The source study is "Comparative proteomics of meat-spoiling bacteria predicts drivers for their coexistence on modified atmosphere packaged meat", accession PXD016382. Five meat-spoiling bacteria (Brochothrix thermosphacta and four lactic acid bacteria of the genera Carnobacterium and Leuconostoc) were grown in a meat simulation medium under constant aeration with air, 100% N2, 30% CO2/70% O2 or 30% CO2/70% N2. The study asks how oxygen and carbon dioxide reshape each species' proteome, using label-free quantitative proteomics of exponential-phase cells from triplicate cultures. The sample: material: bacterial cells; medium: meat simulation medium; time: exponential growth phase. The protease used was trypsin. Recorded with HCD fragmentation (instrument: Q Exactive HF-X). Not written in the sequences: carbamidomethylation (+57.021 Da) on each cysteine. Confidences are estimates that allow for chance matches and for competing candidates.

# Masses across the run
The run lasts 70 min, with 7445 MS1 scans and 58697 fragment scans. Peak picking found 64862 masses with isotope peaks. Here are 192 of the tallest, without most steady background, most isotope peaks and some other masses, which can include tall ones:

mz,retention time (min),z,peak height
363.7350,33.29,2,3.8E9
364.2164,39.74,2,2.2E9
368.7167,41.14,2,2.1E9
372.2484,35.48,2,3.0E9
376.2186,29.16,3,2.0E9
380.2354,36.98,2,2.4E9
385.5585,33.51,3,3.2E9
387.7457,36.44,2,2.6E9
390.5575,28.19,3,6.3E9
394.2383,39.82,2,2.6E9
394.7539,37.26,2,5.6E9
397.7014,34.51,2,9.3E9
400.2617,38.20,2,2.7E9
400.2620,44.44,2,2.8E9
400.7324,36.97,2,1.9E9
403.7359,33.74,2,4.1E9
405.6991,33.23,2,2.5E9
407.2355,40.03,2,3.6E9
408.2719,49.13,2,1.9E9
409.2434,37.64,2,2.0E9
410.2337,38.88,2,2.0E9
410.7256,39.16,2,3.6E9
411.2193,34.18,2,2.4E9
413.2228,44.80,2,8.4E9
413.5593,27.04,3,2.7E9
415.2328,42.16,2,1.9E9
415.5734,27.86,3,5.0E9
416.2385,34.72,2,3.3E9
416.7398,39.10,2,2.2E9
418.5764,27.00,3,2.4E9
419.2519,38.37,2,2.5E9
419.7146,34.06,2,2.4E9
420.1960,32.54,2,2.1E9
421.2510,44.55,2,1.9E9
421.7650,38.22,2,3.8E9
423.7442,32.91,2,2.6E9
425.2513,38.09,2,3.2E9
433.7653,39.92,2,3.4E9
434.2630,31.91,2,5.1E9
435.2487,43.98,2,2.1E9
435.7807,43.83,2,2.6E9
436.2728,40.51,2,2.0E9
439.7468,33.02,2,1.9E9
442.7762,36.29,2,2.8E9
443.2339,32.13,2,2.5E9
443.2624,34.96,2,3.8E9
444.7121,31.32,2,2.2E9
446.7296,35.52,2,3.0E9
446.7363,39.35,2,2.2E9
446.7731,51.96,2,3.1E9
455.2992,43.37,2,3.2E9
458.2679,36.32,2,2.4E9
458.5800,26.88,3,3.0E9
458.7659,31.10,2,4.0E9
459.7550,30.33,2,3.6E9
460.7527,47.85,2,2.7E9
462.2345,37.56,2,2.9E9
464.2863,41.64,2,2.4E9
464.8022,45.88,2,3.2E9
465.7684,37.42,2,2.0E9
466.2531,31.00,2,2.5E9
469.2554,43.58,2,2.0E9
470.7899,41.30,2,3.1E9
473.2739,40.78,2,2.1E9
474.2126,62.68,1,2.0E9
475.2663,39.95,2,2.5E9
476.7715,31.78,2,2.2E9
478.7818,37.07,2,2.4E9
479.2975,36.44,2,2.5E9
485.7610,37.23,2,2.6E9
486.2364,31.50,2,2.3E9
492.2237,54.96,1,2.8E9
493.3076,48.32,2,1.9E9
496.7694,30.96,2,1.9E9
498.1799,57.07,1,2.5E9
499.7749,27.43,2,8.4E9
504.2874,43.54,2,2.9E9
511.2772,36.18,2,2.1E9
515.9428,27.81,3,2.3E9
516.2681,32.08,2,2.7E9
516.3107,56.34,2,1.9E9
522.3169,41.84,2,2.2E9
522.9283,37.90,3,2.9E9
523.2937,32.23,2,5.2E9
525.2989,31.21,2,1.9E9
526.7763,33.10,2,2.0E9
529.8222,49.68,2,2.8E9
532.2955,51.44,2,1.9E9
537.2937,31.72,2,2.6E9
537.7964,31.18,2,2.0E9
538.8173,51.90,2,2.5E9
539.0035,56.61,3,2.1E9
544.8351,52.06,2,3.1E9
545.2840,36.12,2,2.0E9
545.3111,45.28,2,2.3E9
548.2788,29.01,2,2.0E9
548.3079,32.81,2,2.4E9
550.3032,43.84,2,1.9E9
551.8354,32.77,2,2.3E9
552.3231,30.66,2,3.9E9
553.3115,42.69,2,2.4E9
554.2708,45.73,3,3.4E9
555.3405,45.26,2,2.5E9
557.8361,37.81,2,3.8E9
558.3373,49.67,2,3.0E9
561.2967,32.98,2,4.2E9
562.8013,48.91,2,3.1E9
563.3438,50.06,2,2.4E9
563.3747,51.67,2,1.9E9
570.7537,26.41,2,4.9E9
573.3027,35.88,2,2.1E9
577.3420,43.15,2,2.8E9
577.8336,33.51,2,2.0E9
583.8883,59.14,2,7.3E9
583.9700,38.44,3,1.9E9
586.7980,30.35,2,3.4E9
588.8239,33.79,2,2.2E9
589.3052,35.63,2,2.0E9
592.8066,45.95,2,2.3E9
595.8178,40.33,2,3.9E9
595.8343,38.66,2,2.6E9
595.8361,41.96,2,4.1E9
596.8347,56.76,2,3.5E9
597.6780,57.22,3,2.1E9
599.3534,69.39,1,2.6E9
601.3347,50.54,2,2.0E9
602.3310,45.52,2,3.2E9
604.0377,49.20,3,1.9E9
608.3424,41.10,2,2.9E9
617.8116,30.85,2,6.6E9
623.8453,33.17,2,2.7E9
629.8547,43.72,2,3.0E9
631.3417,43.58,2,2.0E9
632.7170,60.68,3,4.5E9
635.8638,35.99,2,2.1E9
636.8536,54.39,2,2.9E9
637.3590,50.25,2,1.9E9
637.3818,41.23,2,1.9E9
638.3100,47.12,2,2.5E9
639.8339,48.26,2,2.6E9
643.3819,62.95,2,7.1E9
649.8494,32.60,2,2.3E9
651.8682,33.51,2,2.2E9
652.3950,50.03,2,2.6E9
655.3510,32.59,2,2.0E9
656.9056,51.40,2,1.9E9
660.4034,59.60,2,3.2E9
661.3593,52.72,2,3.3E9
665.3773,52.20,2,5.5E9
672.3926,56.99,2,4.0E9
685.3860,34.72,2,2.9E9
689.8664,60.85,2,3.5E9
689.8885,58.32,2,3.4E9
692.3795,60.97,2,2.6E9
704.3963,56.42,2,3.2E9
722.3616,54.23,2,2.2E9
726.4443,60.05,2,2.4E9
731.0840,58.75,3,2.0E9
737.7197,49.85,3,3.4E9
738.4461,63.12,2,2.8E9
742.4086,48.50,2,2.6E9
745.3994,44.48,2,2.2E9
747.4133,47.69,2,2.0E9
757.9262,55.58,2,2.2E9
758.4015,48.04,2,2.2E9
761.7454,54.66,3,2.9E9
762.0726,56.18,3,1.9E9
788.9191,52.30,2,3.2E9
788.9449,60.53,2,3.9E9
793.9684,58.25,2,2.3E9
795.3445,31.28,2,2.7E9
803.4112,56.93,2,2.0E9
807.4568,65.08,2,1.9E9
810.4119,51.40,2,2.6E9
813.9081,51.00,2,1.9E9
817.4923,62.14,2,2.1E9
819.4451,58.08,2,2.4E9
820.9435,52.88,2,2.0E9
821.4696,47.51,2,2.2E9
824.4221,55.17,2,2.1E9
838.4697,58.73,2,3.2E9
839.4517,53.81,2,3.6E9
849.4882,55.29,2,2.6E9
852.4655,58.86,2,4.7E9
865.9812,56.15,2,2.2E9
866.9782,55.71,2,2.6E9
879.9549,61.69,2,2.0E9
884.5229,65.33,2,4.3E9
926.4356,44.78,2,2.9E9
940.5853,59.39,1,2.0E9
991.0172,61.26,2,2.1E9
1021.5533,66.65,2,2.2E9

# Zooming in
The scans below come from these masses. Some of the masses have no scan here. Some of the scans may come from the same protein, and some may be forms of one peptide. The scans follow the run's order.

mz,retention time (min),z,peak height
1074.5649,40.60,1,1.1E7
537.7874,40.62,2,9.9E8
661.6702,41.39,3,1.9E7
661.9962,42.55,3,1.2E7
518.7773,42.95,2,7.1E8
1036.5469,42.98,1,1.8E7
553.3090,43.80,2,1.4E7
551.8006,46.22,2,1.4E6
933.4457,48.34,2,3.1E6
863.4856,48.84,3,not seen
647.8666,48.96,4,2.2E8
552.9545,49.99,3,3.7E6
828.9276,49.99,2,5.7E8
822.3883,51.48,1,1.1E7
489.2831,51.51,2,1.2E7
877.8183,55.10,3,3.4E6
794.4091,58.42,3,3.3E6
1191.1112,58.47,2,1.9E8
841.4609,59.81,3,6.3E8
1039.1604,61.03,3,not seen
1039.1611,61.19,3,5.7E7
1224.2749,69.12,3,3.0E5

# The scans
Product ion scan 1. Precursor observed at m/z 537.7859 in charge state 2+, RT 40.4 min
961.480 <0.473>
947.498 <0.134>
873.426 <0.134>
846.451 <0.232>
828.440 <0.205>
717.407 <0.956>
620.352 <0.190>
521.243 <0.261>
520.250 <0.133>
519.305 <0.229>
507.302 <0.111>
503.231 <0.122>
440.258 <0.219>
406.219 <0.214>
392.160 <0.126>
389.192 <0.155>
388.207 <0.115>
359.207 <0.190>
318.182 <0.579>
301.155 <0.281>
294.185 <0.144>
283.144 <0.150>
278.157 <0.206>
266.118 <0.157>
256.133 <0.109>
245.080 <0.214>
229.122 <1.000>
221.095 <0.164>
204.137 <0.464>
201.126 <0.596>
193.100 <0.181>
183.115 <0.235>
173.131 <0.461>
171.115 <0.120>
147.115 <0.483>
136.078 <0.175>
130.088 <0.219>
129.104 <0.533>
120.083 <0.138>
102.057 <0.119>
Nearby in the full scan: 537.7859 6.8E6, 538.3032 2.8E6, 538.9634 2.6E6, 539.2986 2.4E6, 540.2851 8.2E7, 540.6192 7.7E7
Candidate: IDEPTLQMK - secure, 99%
From: Large ribosomal subunit assembly factor BipA (typA, A0A1D2L7H3)
Peak labels: immonium E = 102.057; y1-H2O = 129.104; y1-NH3 = 130.088; y1 = 147.115; a2 = 201.126; b2 = 229.122; int DE = 245.080; y2 = 278.157; y6^2 = 359.207; y3-H2O = 388.207; y3-NH3 = 389.192; y3 = 406.219; int PTLQ = 440.258; y4 = 519.305; y5 = 620.352; y6 = 717.407; y7-H2O = 828.440; y7 = 846.451; y8 = 961.480

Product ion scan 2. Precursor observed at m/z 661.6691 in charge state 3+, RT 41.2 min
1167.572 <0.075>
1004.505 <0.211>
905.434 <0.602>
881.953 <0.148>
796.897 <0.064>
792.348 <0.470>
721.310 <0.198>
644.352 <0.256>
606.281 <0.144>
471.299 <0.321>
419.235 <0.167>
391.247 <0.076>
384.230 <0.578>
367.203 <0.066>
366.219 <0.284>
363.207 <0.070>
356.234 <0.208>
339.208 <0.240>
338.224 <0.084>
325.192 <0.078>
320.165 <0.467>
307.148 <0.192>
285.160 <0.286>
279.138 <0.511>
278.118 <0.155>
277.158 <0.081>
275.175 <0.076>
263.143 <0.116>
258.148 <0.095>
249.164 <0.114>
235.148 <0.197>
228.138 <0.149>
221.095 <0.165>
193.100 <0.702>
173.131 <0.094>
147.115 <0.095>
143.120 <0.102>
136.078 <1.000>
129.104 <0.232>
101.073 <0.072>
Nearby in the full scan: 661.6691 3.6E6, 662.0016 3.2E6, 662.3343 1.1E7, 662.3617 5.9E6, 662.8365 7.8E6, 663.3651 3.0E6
Candidate: GYGIINHTYDSYQPVQK - probable, 90%
From: Large ribosomal subunit assembly factor BipA (typA, A0A1D2L7H3)
Peak labels: immonium Q = 101.073; y1-H2O = 129.104; immonium Y = 136.078; y1 = 147.115; a2 = 193.100; b2 = 221.095; y2-NH3 = 258.148; y2 = 275.175; b3 = 278.118; int QPV = 325.192; y3-H2O = 356.234; y4 = 471.299; y13^2 = 796.897; y15^2 = 881.953
Likely interfering peptide: GVYVLADSGEGEK (2+, m/z 662.34): b3 = 320.165; b4 = 419.235; y6 = 606.281; y7 = 721.310; y8 = 792.348; y9 = 905.434; y10 = 1004.505; y11 = 1167.572

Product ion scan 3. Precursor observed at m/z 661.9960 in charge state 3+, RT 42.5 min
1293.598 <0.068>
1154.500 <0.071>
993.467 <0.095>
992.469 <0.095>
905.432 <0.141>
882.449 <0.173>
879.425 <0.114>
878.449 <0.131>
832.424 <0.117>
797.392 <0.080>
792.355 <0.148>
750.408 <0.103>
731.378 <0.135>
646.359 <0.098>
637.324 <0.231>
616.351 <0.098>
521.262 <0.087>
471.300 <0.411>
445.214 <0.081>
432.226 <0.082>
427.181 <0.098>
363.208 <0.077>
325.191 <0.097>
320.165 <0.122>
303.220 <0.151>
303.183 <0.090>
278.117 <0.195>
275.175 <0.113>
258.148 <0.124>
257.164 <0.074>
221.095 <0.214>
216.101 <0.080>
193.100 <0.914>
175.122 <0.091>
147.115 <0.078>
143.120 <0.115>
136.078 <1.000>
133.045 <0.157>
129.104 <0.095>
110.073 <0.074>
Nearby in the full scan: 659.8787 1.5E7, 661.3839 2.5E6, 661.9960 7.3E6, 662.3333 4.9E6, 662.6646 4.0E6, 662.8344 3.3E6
Relative to scan 2, this peptide measures about 0.98 Da heavier. Shared peaks include scan 2's b2, b3, y1, y2 and y4. Moved by the same mass, divided by the ion's charge: scan 2's y13^2 to 797.392, y15^2 to 882.449.
Candidate: GYGIIN(+0.98)HTYDSYQPVQK - uncertain, 60% or GYGIINHTYDSYQ(+0.98)PVQK - outside chance, 20%
Same sequence; the site is what is uncertain.
From: Large ribosomal subunit assembly factor BipA (typA, A0A1D2L7H3), if the peptide is right
Peak labels (top candidate): immonium H = 110.073; y1-H2O = 129.104; immonium Y = 136.078; y1 = 147.115; a2 = 193.100; b2 = 221.095; y2-H2O = 257.164; y2-NH3 = 258.148; y2 = 275.175; b3 = 278.117; int QPV = 325.191; y4 = 471.300; y13^2 = 797.392; y15^2 = 882.449

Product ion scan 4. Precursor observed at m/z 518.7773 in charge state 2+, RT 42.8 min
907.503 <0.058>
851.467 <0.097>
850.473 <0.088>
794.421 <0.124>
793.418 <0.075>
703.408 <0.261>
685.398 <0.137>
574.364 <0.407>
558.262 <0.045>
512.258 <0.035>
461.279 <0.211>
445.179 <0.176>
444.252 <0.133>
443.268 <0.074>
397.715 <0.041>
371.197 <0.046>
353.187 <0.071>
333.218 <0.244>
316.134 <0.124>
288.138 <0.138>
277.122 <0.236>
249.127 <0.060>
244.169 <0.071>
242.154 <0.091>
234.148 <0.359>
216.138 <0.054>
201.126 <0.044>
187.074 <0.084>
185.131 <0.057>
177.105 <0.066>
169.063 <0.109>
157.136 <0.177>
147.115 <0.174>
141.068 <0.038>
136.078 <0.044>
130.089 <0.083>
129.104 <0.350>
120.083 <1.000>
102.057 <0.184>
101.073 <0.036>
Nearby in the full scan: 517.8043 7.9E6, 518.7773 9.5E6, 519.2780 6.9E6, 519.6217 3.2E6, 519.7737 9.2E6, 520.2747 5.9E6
Candidate: EGFELQVSK - secure, 99%
From: Large ribosomal subunit assembly factor BipA (typA, A0A1D2L7H3)
Peak labels: immonium Q = 101.073; a1 = 102.057; immonium F = 120.083; y1-H2O = 129.104; y1-NH3 = 130.089; y1 = 147.115; b2-H2O = 169.063; b2 = 187.074; y2-H2O = 216.138; y2 = 234.148; int LQ = 242.154; int FE-CO = 249.127; int FE = 277.122; b3-H2O = 316.134; y3 = 333.218; int ELQ-H2O = 353.187; int ELQ = 371.197; y4-H2O = 443.268; y4-NH3 = 444.252; b4-H2O = 445.179; y4 = 461.279; b5-H2O = 558.262; y5 = 574.364; y6-H2O = 685.398; y6 = 703.408; y7 = 850.473; y8 = 907.503

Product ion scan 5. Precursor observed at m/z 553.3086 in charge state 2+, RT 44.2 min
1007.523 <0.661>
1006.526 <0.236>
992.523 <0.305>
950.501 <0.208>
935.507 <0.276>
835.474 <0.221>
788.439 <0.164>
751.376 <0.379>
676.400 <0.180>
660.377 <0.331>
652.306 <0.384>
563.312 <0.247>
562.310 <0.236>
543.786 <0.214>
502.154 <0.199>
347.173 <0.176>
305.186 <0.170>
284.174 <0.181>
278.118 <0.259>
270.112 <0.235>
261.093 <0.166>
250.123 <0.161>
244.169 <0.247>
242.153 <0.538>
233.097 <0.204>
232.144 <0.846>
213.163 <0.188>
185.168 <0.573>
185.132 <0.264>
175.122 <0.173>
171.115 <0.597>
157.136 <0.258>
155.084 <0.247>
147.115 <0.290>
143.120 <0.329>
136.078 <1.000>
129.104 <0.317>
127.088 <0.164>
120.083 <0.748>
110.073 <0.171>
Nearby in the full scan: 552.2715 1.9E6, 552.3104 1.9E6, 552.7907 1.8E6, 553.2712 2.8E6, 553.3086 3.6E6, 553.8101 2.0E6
Candidate: IGALVSMETGK - secure, 99%
From: Large ribosomal subunit assembly factor BipA (typA, A0A1D2L7H3)
Peak labels: y1-H2O = 129.104; a2 = 143.120; y1 = 147.115; b2 = 171.115; b3 = 242.153; y3 = 305.186; y6 = 652.306; y7 = 751.376; y9 = 935.507; y10 = 992.523

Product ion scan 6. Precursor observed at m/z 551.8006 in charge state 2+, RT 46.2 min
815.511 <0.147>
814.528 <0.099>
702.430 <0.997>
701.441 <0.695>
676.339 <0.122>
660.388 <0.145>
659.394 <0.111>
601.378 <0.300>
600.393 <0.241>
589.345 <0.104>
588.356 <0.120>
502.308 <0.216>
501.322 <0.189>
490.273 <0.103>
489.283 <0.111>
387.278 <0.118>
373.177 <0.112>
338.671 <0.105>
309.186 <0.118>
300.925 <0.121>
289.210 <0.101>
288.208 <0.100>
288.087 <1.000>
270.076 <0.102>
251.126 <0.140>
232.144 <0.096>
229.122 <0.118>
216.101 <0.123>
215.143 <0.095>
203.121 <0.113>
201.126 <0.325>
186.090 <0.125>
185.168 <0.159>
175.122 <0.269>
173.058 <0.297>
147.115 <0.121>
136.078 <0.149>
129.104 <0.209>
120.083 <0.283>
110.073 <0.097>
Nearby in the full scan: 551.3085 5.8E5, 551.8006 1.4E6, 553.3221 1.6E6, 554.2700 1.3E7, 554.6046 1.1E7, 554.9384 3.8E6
Candidate: DGDITVN(+0.98)IVR - favoured, 80% or DGDITVNIVR at M+1 - outside chance, 5%
Either deamidation, or the instrument picked a heavier isotope.
From: Large ribosomal subunit assembly factor BipA (typA, A0A1D2L7H3)
Peak labels (top candidate): b2 = 173.058; y1 = 175.122; b3-H2O = 270.076; b3 = 288.087; y3 = 387.278; y4 = 502.308; y5 = 601.378; y6 = 702.430; y7 = 815.511

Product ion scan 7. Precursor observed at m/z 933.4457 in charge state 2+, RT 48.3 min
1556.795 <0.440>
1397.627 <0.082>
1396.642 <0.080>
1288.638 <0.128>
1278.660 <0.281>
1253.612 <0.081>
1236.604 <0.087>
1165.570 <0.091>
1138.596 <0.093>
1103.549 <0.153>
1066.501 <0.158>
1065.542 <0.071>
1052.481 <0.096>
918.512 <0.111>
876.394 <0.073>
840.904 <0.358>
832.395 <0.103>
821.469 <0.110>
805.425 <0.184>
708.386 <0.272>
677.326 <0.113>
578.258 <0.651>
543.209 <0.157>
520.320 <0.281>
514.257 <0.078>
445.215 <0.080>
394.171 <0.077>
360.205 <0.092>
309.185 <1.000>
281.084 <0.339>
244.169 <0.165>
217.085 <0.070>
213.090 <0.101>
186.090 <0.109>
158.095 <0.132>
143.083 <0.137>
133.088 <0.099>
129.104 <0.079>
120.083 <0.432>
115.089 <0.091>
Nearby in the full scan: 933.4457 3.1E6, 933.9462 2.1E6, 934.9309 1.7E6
Candidate: NAPDSQDGYIKVPSIM(+15.99)D - secure, 99%
From: Aspartyl/glutamyl-tRNA(Asn/Gln) amidotransferase subunit C (gatC, A0A1D2KBY5)
Peak labels: a2 = 158.095; b2 = 186.090; y2-CH4SO = 217.085; y2 = 281.084; y3 = 394.171; int PSIM(+15.99) = 445.215; y5-CH4SO = 514.257; int PDSQD = 543.209; y5 = 578.258; y6 = 677.326; y7 = 805.425; y15-NH3^2 = 832.395; y15^2 = 840.904; y8 = 918.512; y10 = 1138.596; y11-NH3 = 1236.604; b12 = 1288.638

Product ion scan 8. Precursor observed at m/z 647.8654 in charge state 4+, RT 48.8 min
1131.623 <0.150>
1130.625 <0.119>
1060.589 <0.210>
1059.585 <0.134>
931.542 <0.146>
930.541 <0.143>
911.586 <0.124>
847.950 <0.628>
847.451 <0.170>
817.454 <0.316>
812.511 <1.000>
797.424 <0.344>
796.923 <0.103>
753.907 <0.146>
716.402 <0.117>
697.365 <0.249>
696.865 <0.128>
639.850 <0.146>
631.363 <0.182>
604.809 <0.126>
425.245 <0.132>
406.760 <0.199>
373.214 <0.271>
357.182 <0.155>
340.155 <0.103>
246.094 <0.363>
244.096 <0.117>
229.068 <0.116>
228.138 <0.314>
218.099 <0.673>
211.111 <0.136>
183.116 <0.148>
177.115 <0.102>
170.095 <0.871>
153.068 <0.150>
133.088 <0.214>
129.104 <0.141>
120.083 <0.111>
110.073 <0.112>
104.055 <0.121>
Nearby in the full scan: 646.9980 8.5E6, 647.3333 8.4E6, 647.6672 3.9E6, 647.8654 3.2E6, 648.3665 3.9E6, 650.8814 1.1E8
Candidate: LNELDTENIKPTTHAVPLTNVLR - uncertain, 60%
From: Aspartyl/glutamyl-tRNA(Asn/Gln) amidotransferase subunit C (gatC, A0A1D2KBY5), if the peptide is right
Peak labels: immonium H = 110.073; b2-NH3 = 211.111; b2 = 228.138; b3-NH3 = 340.155; b3 = 357.182; y7^2 = 406.760; y7 = 812.511

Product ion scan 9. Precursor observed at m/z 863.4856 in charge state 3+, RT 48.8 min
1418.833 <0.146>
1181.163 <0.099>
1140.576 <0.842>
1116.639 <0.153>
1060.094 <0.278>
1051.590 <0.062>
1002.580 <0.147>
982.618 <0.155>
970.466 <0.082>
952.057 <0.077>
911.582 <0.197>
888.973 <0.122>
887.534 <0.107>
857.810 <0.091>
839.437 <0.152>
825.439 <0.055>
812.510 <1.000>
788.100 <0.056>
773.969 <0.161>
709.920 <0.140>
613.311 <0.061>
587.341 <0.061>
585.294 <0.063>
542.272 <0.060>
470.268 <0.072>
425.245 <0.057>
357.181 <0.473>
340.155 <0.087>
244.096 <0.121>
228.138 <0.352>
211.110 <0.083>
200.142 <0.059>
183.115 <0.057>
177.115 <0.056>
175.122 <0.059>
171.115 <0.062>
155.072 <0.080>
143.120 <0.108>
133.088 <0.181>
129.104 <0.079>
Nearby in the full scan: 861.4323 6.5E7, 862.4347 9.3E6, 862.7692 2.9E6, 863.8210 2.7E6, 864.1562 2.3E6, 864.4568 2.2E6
Candidate: LNELDTENIKPTTHAVPLTNVLR - secure, 99%
From: Aspartyl/glutamyl-tRNA(Asn/Gln) amidotransferase subunit C (gatC, A0A1D2KBY5)
Peak labels: int AV-CO = 143.120; int AV = 171.115; y1 = 175.122; a2 = 200.142; b2-NH3 = 211.110; b2 = 228.138; int NE = 244.096; b3-NH3 = 340.155; b3 = 357.181; b4 = 470.268; b5 = 585.294; y13^2 = 709.920; y14^2 = 773.969; y7 = 812.510; b15^2 = 839.437; p-NH3^3 = 857.810; y16^2 = 887.534; b16^2 = 888.973; y8 = 911.582; y17^2 = 952.057; y9 = 982.618; y18^2 = 1002.580; y19-NH3^2 = 1051.590; y19^2 = 1060.094; y20^2 = 1116.639; y21^2 = 1181.163; y13 = 1418.833

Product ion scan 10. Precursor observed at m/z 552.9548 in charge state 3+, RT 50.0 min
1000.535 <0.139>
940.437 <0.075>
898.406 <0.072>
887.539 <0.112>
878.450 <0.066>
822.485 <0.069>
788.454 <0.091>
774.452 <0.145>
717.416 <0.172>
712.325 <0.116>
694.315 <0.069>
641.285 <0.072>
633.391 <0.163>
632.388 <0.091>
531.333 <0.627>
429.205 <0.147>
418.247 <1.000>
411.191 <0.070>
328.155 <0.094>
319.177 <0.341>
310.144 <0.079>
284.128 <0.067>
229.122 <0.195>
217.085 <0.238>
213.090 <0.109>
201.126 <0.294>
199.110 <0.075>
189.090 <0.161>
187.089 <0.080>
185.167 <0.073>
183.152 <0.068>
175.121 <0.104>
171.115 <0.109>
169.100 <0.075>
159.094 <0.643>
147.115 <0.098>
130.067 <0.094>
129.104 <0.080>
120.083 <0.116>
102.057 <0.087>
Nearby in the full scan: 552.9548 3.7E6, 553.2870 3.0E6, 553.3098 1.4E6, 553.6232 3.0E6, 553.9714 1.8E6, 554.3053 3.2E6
Candidate: VEPTETPDAWIVSGR - secure, 99%
From: Large ribosomal subunit assembly factor BipA (typA, A0A1D2L7H3)
Peak labels: immonium E = 102.057; immonium W = 159.094; int PT-CO = 171.115; y1 = 175.121; int PT = 199.110; a2 = 201.126; int PD = 213.090; b2 = 229.122; int PDA = 284.128; int EPT-H2O = 310.144; y3 = 319.177; int EPT = 328.155; y4 = 418.247; int PTET = 429.205; y5 = 531.333; int PTETPD = 641.285; y6 = 717.416; y7 = 788.454; b9 = 940.437; y9 = 1000.535

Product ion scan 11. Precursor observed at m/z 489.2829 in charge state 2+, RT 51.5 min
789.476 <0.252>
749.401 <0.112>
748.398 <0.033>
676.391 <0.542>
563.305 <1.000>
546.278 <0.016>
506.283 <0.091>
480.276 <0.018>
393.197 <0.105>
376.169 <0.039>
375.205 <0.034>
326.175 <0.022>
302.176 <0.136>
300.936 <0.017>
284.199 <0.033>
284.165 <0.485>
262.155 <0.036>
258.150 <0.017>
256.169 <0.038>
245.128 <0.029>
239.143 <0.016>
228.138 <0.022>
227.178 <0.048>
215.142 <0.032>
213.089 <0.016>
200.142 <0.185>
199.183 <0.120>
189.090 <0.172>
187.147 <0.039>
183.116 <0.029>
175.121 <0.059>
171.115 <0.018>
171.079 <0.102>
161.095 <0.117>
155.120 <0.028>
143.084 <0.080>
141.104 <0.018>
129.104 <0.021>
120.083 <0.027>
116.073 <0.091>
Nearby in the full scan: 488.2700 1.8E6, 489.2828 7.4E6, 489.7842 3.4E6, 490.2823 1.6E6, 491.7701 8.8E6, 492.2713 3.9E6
Candidate: STLLGIMSR - secure, 99%
From: Petrobactin iron-siderophore ABC transporter (ATP-binding protein) (pbtP, A0A2X0S956)
Peak labels: a2 = 161.095; b2-H2O = 171.079; int LG = 171.115; y1 = 175.121; int TL-CO = 187.147; b2 = 189.090; int LL-CO = 199.183; int TL = 215.142; int LL = 227.178; y2-NH3 = 245.128; y2 = 262.155; b3-H2O = 284.165; int LLG = 284.199; b3 = 302.176; y3-NH3 = 376.169; y3 = 393.197; p-H2O^2 = 480.276; y4 = 506.283; y5-NH3 = 546.278; y5 = 563.305; y6 = 676.391; y7 = 789.476

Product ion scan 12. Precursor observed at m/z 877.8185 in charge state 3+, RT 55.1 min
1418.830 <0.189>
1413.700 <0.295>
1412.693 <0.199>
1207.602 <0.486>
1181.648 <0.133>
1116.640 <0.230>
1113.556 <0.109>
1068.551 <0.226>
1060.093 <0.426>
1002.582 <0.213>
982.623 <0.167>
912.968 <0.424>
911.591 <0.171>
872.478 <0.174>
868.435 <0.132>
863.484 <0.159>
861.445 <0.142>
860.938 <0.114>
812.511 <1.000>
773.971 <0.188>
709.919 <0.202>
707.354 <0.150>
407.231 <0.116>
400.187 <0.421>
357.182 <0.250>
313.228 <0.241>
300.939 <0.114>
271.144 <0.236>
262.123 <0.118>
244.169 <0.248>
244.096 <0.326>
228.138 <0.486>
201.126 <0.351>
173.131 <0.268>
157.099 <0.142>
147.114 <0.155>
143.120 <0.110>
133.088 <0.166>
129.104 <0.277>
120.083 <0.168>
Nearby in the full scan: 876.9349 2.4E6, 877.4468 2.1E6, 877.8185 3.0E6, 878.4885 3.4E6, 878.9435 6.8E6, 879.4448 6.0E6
Candidate: (+43.01)-LNELDTENIKPTTHAVPLTNVLR - outside chance, 35%
From: Aspartyl/glutamyl-tRNA(Asn/Gln) amidotransferase subunit C (gatC, A0A1D2KBY5), if the peptide is right
Peak labels: a1 = 129.104; b1 = 157.099; b2 = 271.144; int NEL = 357.182; b3 = 400.187; y13^2 = 709.919; y14^2 = 773.971; y7 = 812.511; b15^2 = 860.938; b15^2 iso1 = 861.445; y9 = 982.623; y18^2 = 1002.582; y19^2 = 1060.093; y20^2 = 1116.640; y13 = 1418.830

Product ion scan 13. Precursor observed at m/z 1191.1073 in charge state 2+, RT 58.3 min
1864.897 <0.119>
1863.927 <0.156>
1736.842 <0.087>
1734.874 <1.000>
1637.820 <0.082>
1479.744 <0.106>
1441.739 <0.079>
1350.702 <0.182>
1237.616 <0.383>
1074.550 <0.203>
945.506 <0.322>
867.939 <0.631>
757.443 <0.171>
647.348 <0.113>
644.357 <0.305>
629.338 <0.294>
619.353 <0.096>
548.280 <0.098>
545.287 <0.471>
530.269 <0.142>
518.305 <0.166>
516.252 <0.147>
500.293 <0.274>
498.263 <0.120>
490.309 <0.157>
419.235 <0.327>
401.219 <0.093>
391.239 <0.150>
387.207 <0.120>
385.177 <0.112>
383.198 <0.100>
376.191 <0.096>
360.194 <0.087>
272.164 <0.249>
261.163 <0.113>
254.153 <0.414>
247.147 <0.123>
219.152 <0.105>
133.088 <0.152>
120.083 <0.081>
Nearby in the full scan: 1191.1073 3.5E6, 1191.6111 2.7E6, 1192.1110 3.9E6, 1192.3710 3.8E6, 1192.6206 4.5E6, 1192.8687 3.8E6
Candidate: GTIFVEPGTEIYEGMIVGQNAR - secure, 99%
From: Large ribosomal subunit assembly factor BipA (typA, A0A1D2L7H3)
Peak labels: immonium F = 120.083; int FV-CO = 219.152; int FV = 247.147; b3-H2O = 254.153; int IF = 261.163; b3 = 272.164; int FVE = 376.191; int VEPG = 383.198; int EPGT = 385.177; a4 = 391.239; b4-H2O = 401.219; b4 = 419.235; a5 = 490.309; int PGTEI = 498.263; b5-H2O = 500.293; b5 = 518.305; y5 = 545.287; a6 = 619.353; b6-H2O = 629.338; y6 = 644.357; b6 = 647.348; y7 = 757.443; y16^2 = 867.939; y9 = 945.506; y10 = 1074.550; y11 = 1237.616; y12 = 1350.702; y13 = 1479.744; y15 = 1637.820; y16 = 1734.874; y17 = 1863.927

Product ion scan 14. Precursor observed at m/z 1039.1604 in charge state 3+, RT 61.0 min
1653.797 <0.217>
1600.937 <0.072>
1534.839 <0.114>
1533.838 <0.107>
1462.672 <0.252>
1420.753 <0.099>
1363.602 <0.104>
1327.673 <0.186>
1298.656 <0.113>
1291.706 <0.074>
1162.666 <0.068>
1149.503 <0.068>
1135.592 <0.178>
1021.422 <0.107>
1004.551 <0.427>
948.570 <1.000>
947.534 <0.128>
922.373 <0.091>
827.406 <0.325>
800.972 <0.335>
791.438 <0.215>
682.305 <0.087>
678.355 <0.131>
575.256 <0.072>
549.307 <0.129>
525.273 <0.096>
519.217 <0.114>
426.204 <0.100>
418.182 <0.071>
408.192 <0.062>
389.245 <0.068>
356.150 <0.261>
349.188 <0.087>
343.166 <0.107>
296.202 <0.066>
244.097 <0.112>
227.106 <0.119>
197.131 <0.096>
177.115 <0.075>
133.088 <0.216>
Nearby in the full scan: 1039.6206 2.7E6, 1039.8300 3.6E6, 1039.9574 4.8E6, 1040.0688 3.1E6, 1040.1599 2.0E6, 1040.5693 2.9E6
Candidate: KCEPYEDVQVDVPEEYMGGVIESLSSR - secure, 99%
From: Large ribosomal subunit assembly factor BipA (typA, A0A1D2L7H3)
Peak labels: int VP = 197.131; int EP = 227.106; int DVQ = 343.166; y3 = 349.188; int PEE = 356.150; b3 = 418.182; int EPYE = 519.217; y5 = 549.307; b9^2 = 575.256; y6 = 678.355; b11^2 = 682.305; y7 = 791.438; y15^2 = 827.406; b7 = 922.373; y9 = 947.534; y10 = 1004.551; y11 = 1135.592; b9 = 1149.503; y12 = 1298.656; b11 = 1363.602; b12 = 1462.672; y15 = 1653.797
Likely interfering peptide: ENLSVLEEANAYQLLIEK (2+, m/z 1038.56): b2 = 244.097; y3 = 389.245; y10 = 1162.666; y11 = 1291.706; y12 = 1420.753; y13 = 1533.838

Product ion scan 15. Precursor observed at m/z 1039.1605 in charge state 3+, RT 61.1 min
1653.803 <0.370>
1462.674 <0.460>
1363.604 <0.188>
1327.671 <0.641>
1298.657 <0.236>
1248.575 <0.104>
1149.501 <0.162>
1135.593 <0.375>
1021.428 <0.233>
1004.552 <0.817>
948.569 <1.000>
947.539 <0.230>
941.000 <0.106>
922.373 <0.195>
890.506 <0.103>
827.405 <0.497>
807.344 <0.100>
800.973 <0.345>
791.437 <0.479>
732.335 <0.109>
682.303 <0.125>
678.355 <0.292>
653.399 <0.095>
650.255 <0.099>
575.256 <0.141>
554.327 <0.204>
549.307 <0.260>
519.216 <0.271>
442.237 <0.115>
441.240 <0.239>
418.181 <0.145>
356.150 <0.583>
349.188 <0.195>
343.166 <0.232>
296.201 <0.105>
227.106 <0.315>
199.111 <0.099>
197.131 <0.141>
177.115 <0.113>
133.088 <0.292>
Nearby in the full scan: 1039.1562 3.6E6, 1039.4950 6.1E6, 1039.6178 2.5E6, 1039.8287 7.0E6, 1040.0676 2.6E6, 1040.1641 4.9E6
The same precursor as scan 14 and at about the same time. Recurring here: that scan's y5, y6, y7, y10, y11, y12, y15 and y15^2.
Candidate: KCEPYEDVQVDVPEEYMGGVIESLSSR - secure, 99%
From: Large ribosomal subunit assembly factor BipA (typA, A0A1D2L7H3)
Peak labels: int VP = 197.131; int EP-CO = 199.111; int EP = 227.106; int DVQ = 343.166; y3 = 349.188; int PEE = 356.150; b3 = 418.181; int DVQV = 442.237; int EPYE = 519.216; y5 = 549.307; b9^2 = 575.256; int PEEYM = 650.255; y6 = 678.355; b11^2 = 682.303; int PYEDVQ = 732.335; y7 = 791.437; b6 = 807.344; y15^2 = 827.405; y8 = 890.506; b7 = 922.373; y10 = 1004.552; y11 = 1135.593; b9 = 1149.501; b10 = 1248.575; y12 = 1298.657; b11 = 1363.604; b12 = 1462.674; y15 = 1653.803

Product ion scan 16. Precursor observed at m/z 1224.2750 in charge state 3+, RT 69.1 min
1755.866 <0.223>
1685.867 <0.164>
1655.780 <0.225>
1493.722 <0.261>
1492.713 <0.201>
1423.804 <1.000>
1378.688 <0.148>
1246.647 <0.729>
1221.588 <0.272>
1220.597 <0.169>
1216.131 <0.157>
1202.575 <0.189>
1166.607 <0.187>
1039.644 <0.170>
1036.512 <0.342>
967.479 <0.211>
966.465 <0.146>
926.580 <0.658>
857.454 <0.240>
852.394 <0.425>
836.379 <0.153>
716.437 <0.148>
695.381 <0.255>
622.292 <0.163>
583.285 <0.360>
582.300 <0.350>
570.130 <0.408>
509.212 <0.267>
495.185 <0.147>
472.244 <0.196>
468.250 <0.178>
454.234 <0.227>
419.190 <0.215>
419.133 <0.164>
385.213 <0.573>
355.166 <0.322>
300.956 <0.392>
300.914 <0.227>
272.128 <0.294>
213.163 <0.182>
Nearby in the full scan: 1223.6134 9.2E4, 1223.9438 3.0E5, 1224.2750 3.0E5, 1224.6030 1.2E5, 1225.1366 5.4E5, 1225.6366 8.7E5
Candidate: IVAQGSTAEMMTPEQLNIVYDMPLAITEIDSCK at M+2 - favoured, 70% or IVAQGSTAEMMTPEQLN(+0.98)IVYDMPLAITEIDSCK at M+1 - outside chance, 15%
Either deamidation, or the instrument picked a heavier isotope.
From: Petrobactin iron-siderophore ABC transporter (ATP-binding protein) (pbtP, A0A2X0S956)
Peak labels (top candidate): b2 = 213.163; int PEQ = 355.166; int PEQL = 468.250; y4 = 509.212; y5 = 622.292; int PEQLNI = 695.381; y7 = 852.394; b9 = 857.454; y9 = 1036.512; b12-H2O = 1202.575; y21-H2O^2 = 1216.131; b12 = 1220.597; y11 = 1246.647; y13 = 1492.713; y13 iso1 = 1493.722; y14 = 1655.780

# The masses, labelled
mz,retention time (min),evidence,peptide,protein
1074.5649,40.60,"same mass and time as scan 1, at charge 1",IDEPTLQMK,typA
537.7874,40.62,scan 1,IDEPTLQMK,typA
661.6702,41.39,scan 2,GYGIINHTYDSYQPVQK,typA
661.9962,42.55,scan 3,GYGIIN(+0.98)HTYDSYQPVQK (uncertain),"typA, if the peptide is right"
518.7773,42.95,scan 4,EGFELQVSK,typA
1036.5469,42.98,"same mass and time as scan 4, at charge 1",EGFELQVSK,typA
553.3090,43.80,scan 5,IGALVSMETGK,typA
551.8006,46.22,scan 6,DGDITVN(+0.98)IVR (uncertain),typA
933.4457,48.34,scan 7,NAPDSQDGYIKVPSIM(+15.99)D,gatC
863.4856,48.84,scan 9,LNELDTENIKPTTHAVPLTNVLR,gatC
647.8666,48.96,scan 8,LNELDTENIKPTTHAVPLTNVLR (uncertain),"gatC, if the peptide is right"
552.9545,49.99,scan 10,VEPTETPDAWIVSGR,typA
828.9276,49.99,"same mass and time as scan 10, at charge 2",VEPTETPDAWIVSGR,typA
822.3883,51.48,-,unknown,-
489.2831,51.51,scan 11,STLLGIMSR,pbtP
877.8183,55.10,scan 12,(+43.01)-LNELDTENIKPTTHAVPLTNVLR (only a guess),"gatC, if the peptide is right"
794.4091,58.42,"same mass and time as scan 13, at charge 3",GTIFVEPGTEIYEGMIVGQNAR,typA
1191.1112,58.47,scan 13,GTIFVEPGTEIYEGMIVGQNAR,typA
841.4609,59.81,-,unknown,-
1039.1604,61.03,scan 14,KCEPYEDVQVDVPEEYMGGVIESLSSR,typA
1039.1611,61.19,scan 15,KCEPYEDVQVDVPEEYMGGVIESLSSR,typA
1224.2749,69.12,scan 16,IVAQGSTAEMMTPEQLNIVYDMPLAITEIDSCK at M+2 (uncertain),pbtP

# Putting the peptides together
- Scans 1, 2, 4, 5, 6, 10, 13, 14 and 15: 8 peptides of Large ribosomal subunit assembly factor BipA (typA, A0A1D2L7H3). These scans cover residues 306-314, 351-365, 380-388, 400-426, 465-481, 489-499 and 512-543 of its 609 residues. Scan 3 may belong here too.
- Scans 7 and 9: 2 peptides of Aspartyl/glutamyl-tRNA(Asn/Gln) amidotransferase subunit C (gatC, A0A1D2KBY5). These scans cover residues 42-64 and 80-96 of its 96 residues. Scans 8 and 12 may belong here too.
- Scans 11 and 16: 2 peptides of Petrobactin iron-siderophore ABC transporter (ATP-binding protein) (pbtP, A0A2X0S956). These scans cover residues 41-49 and 214-246 of its 252 residues.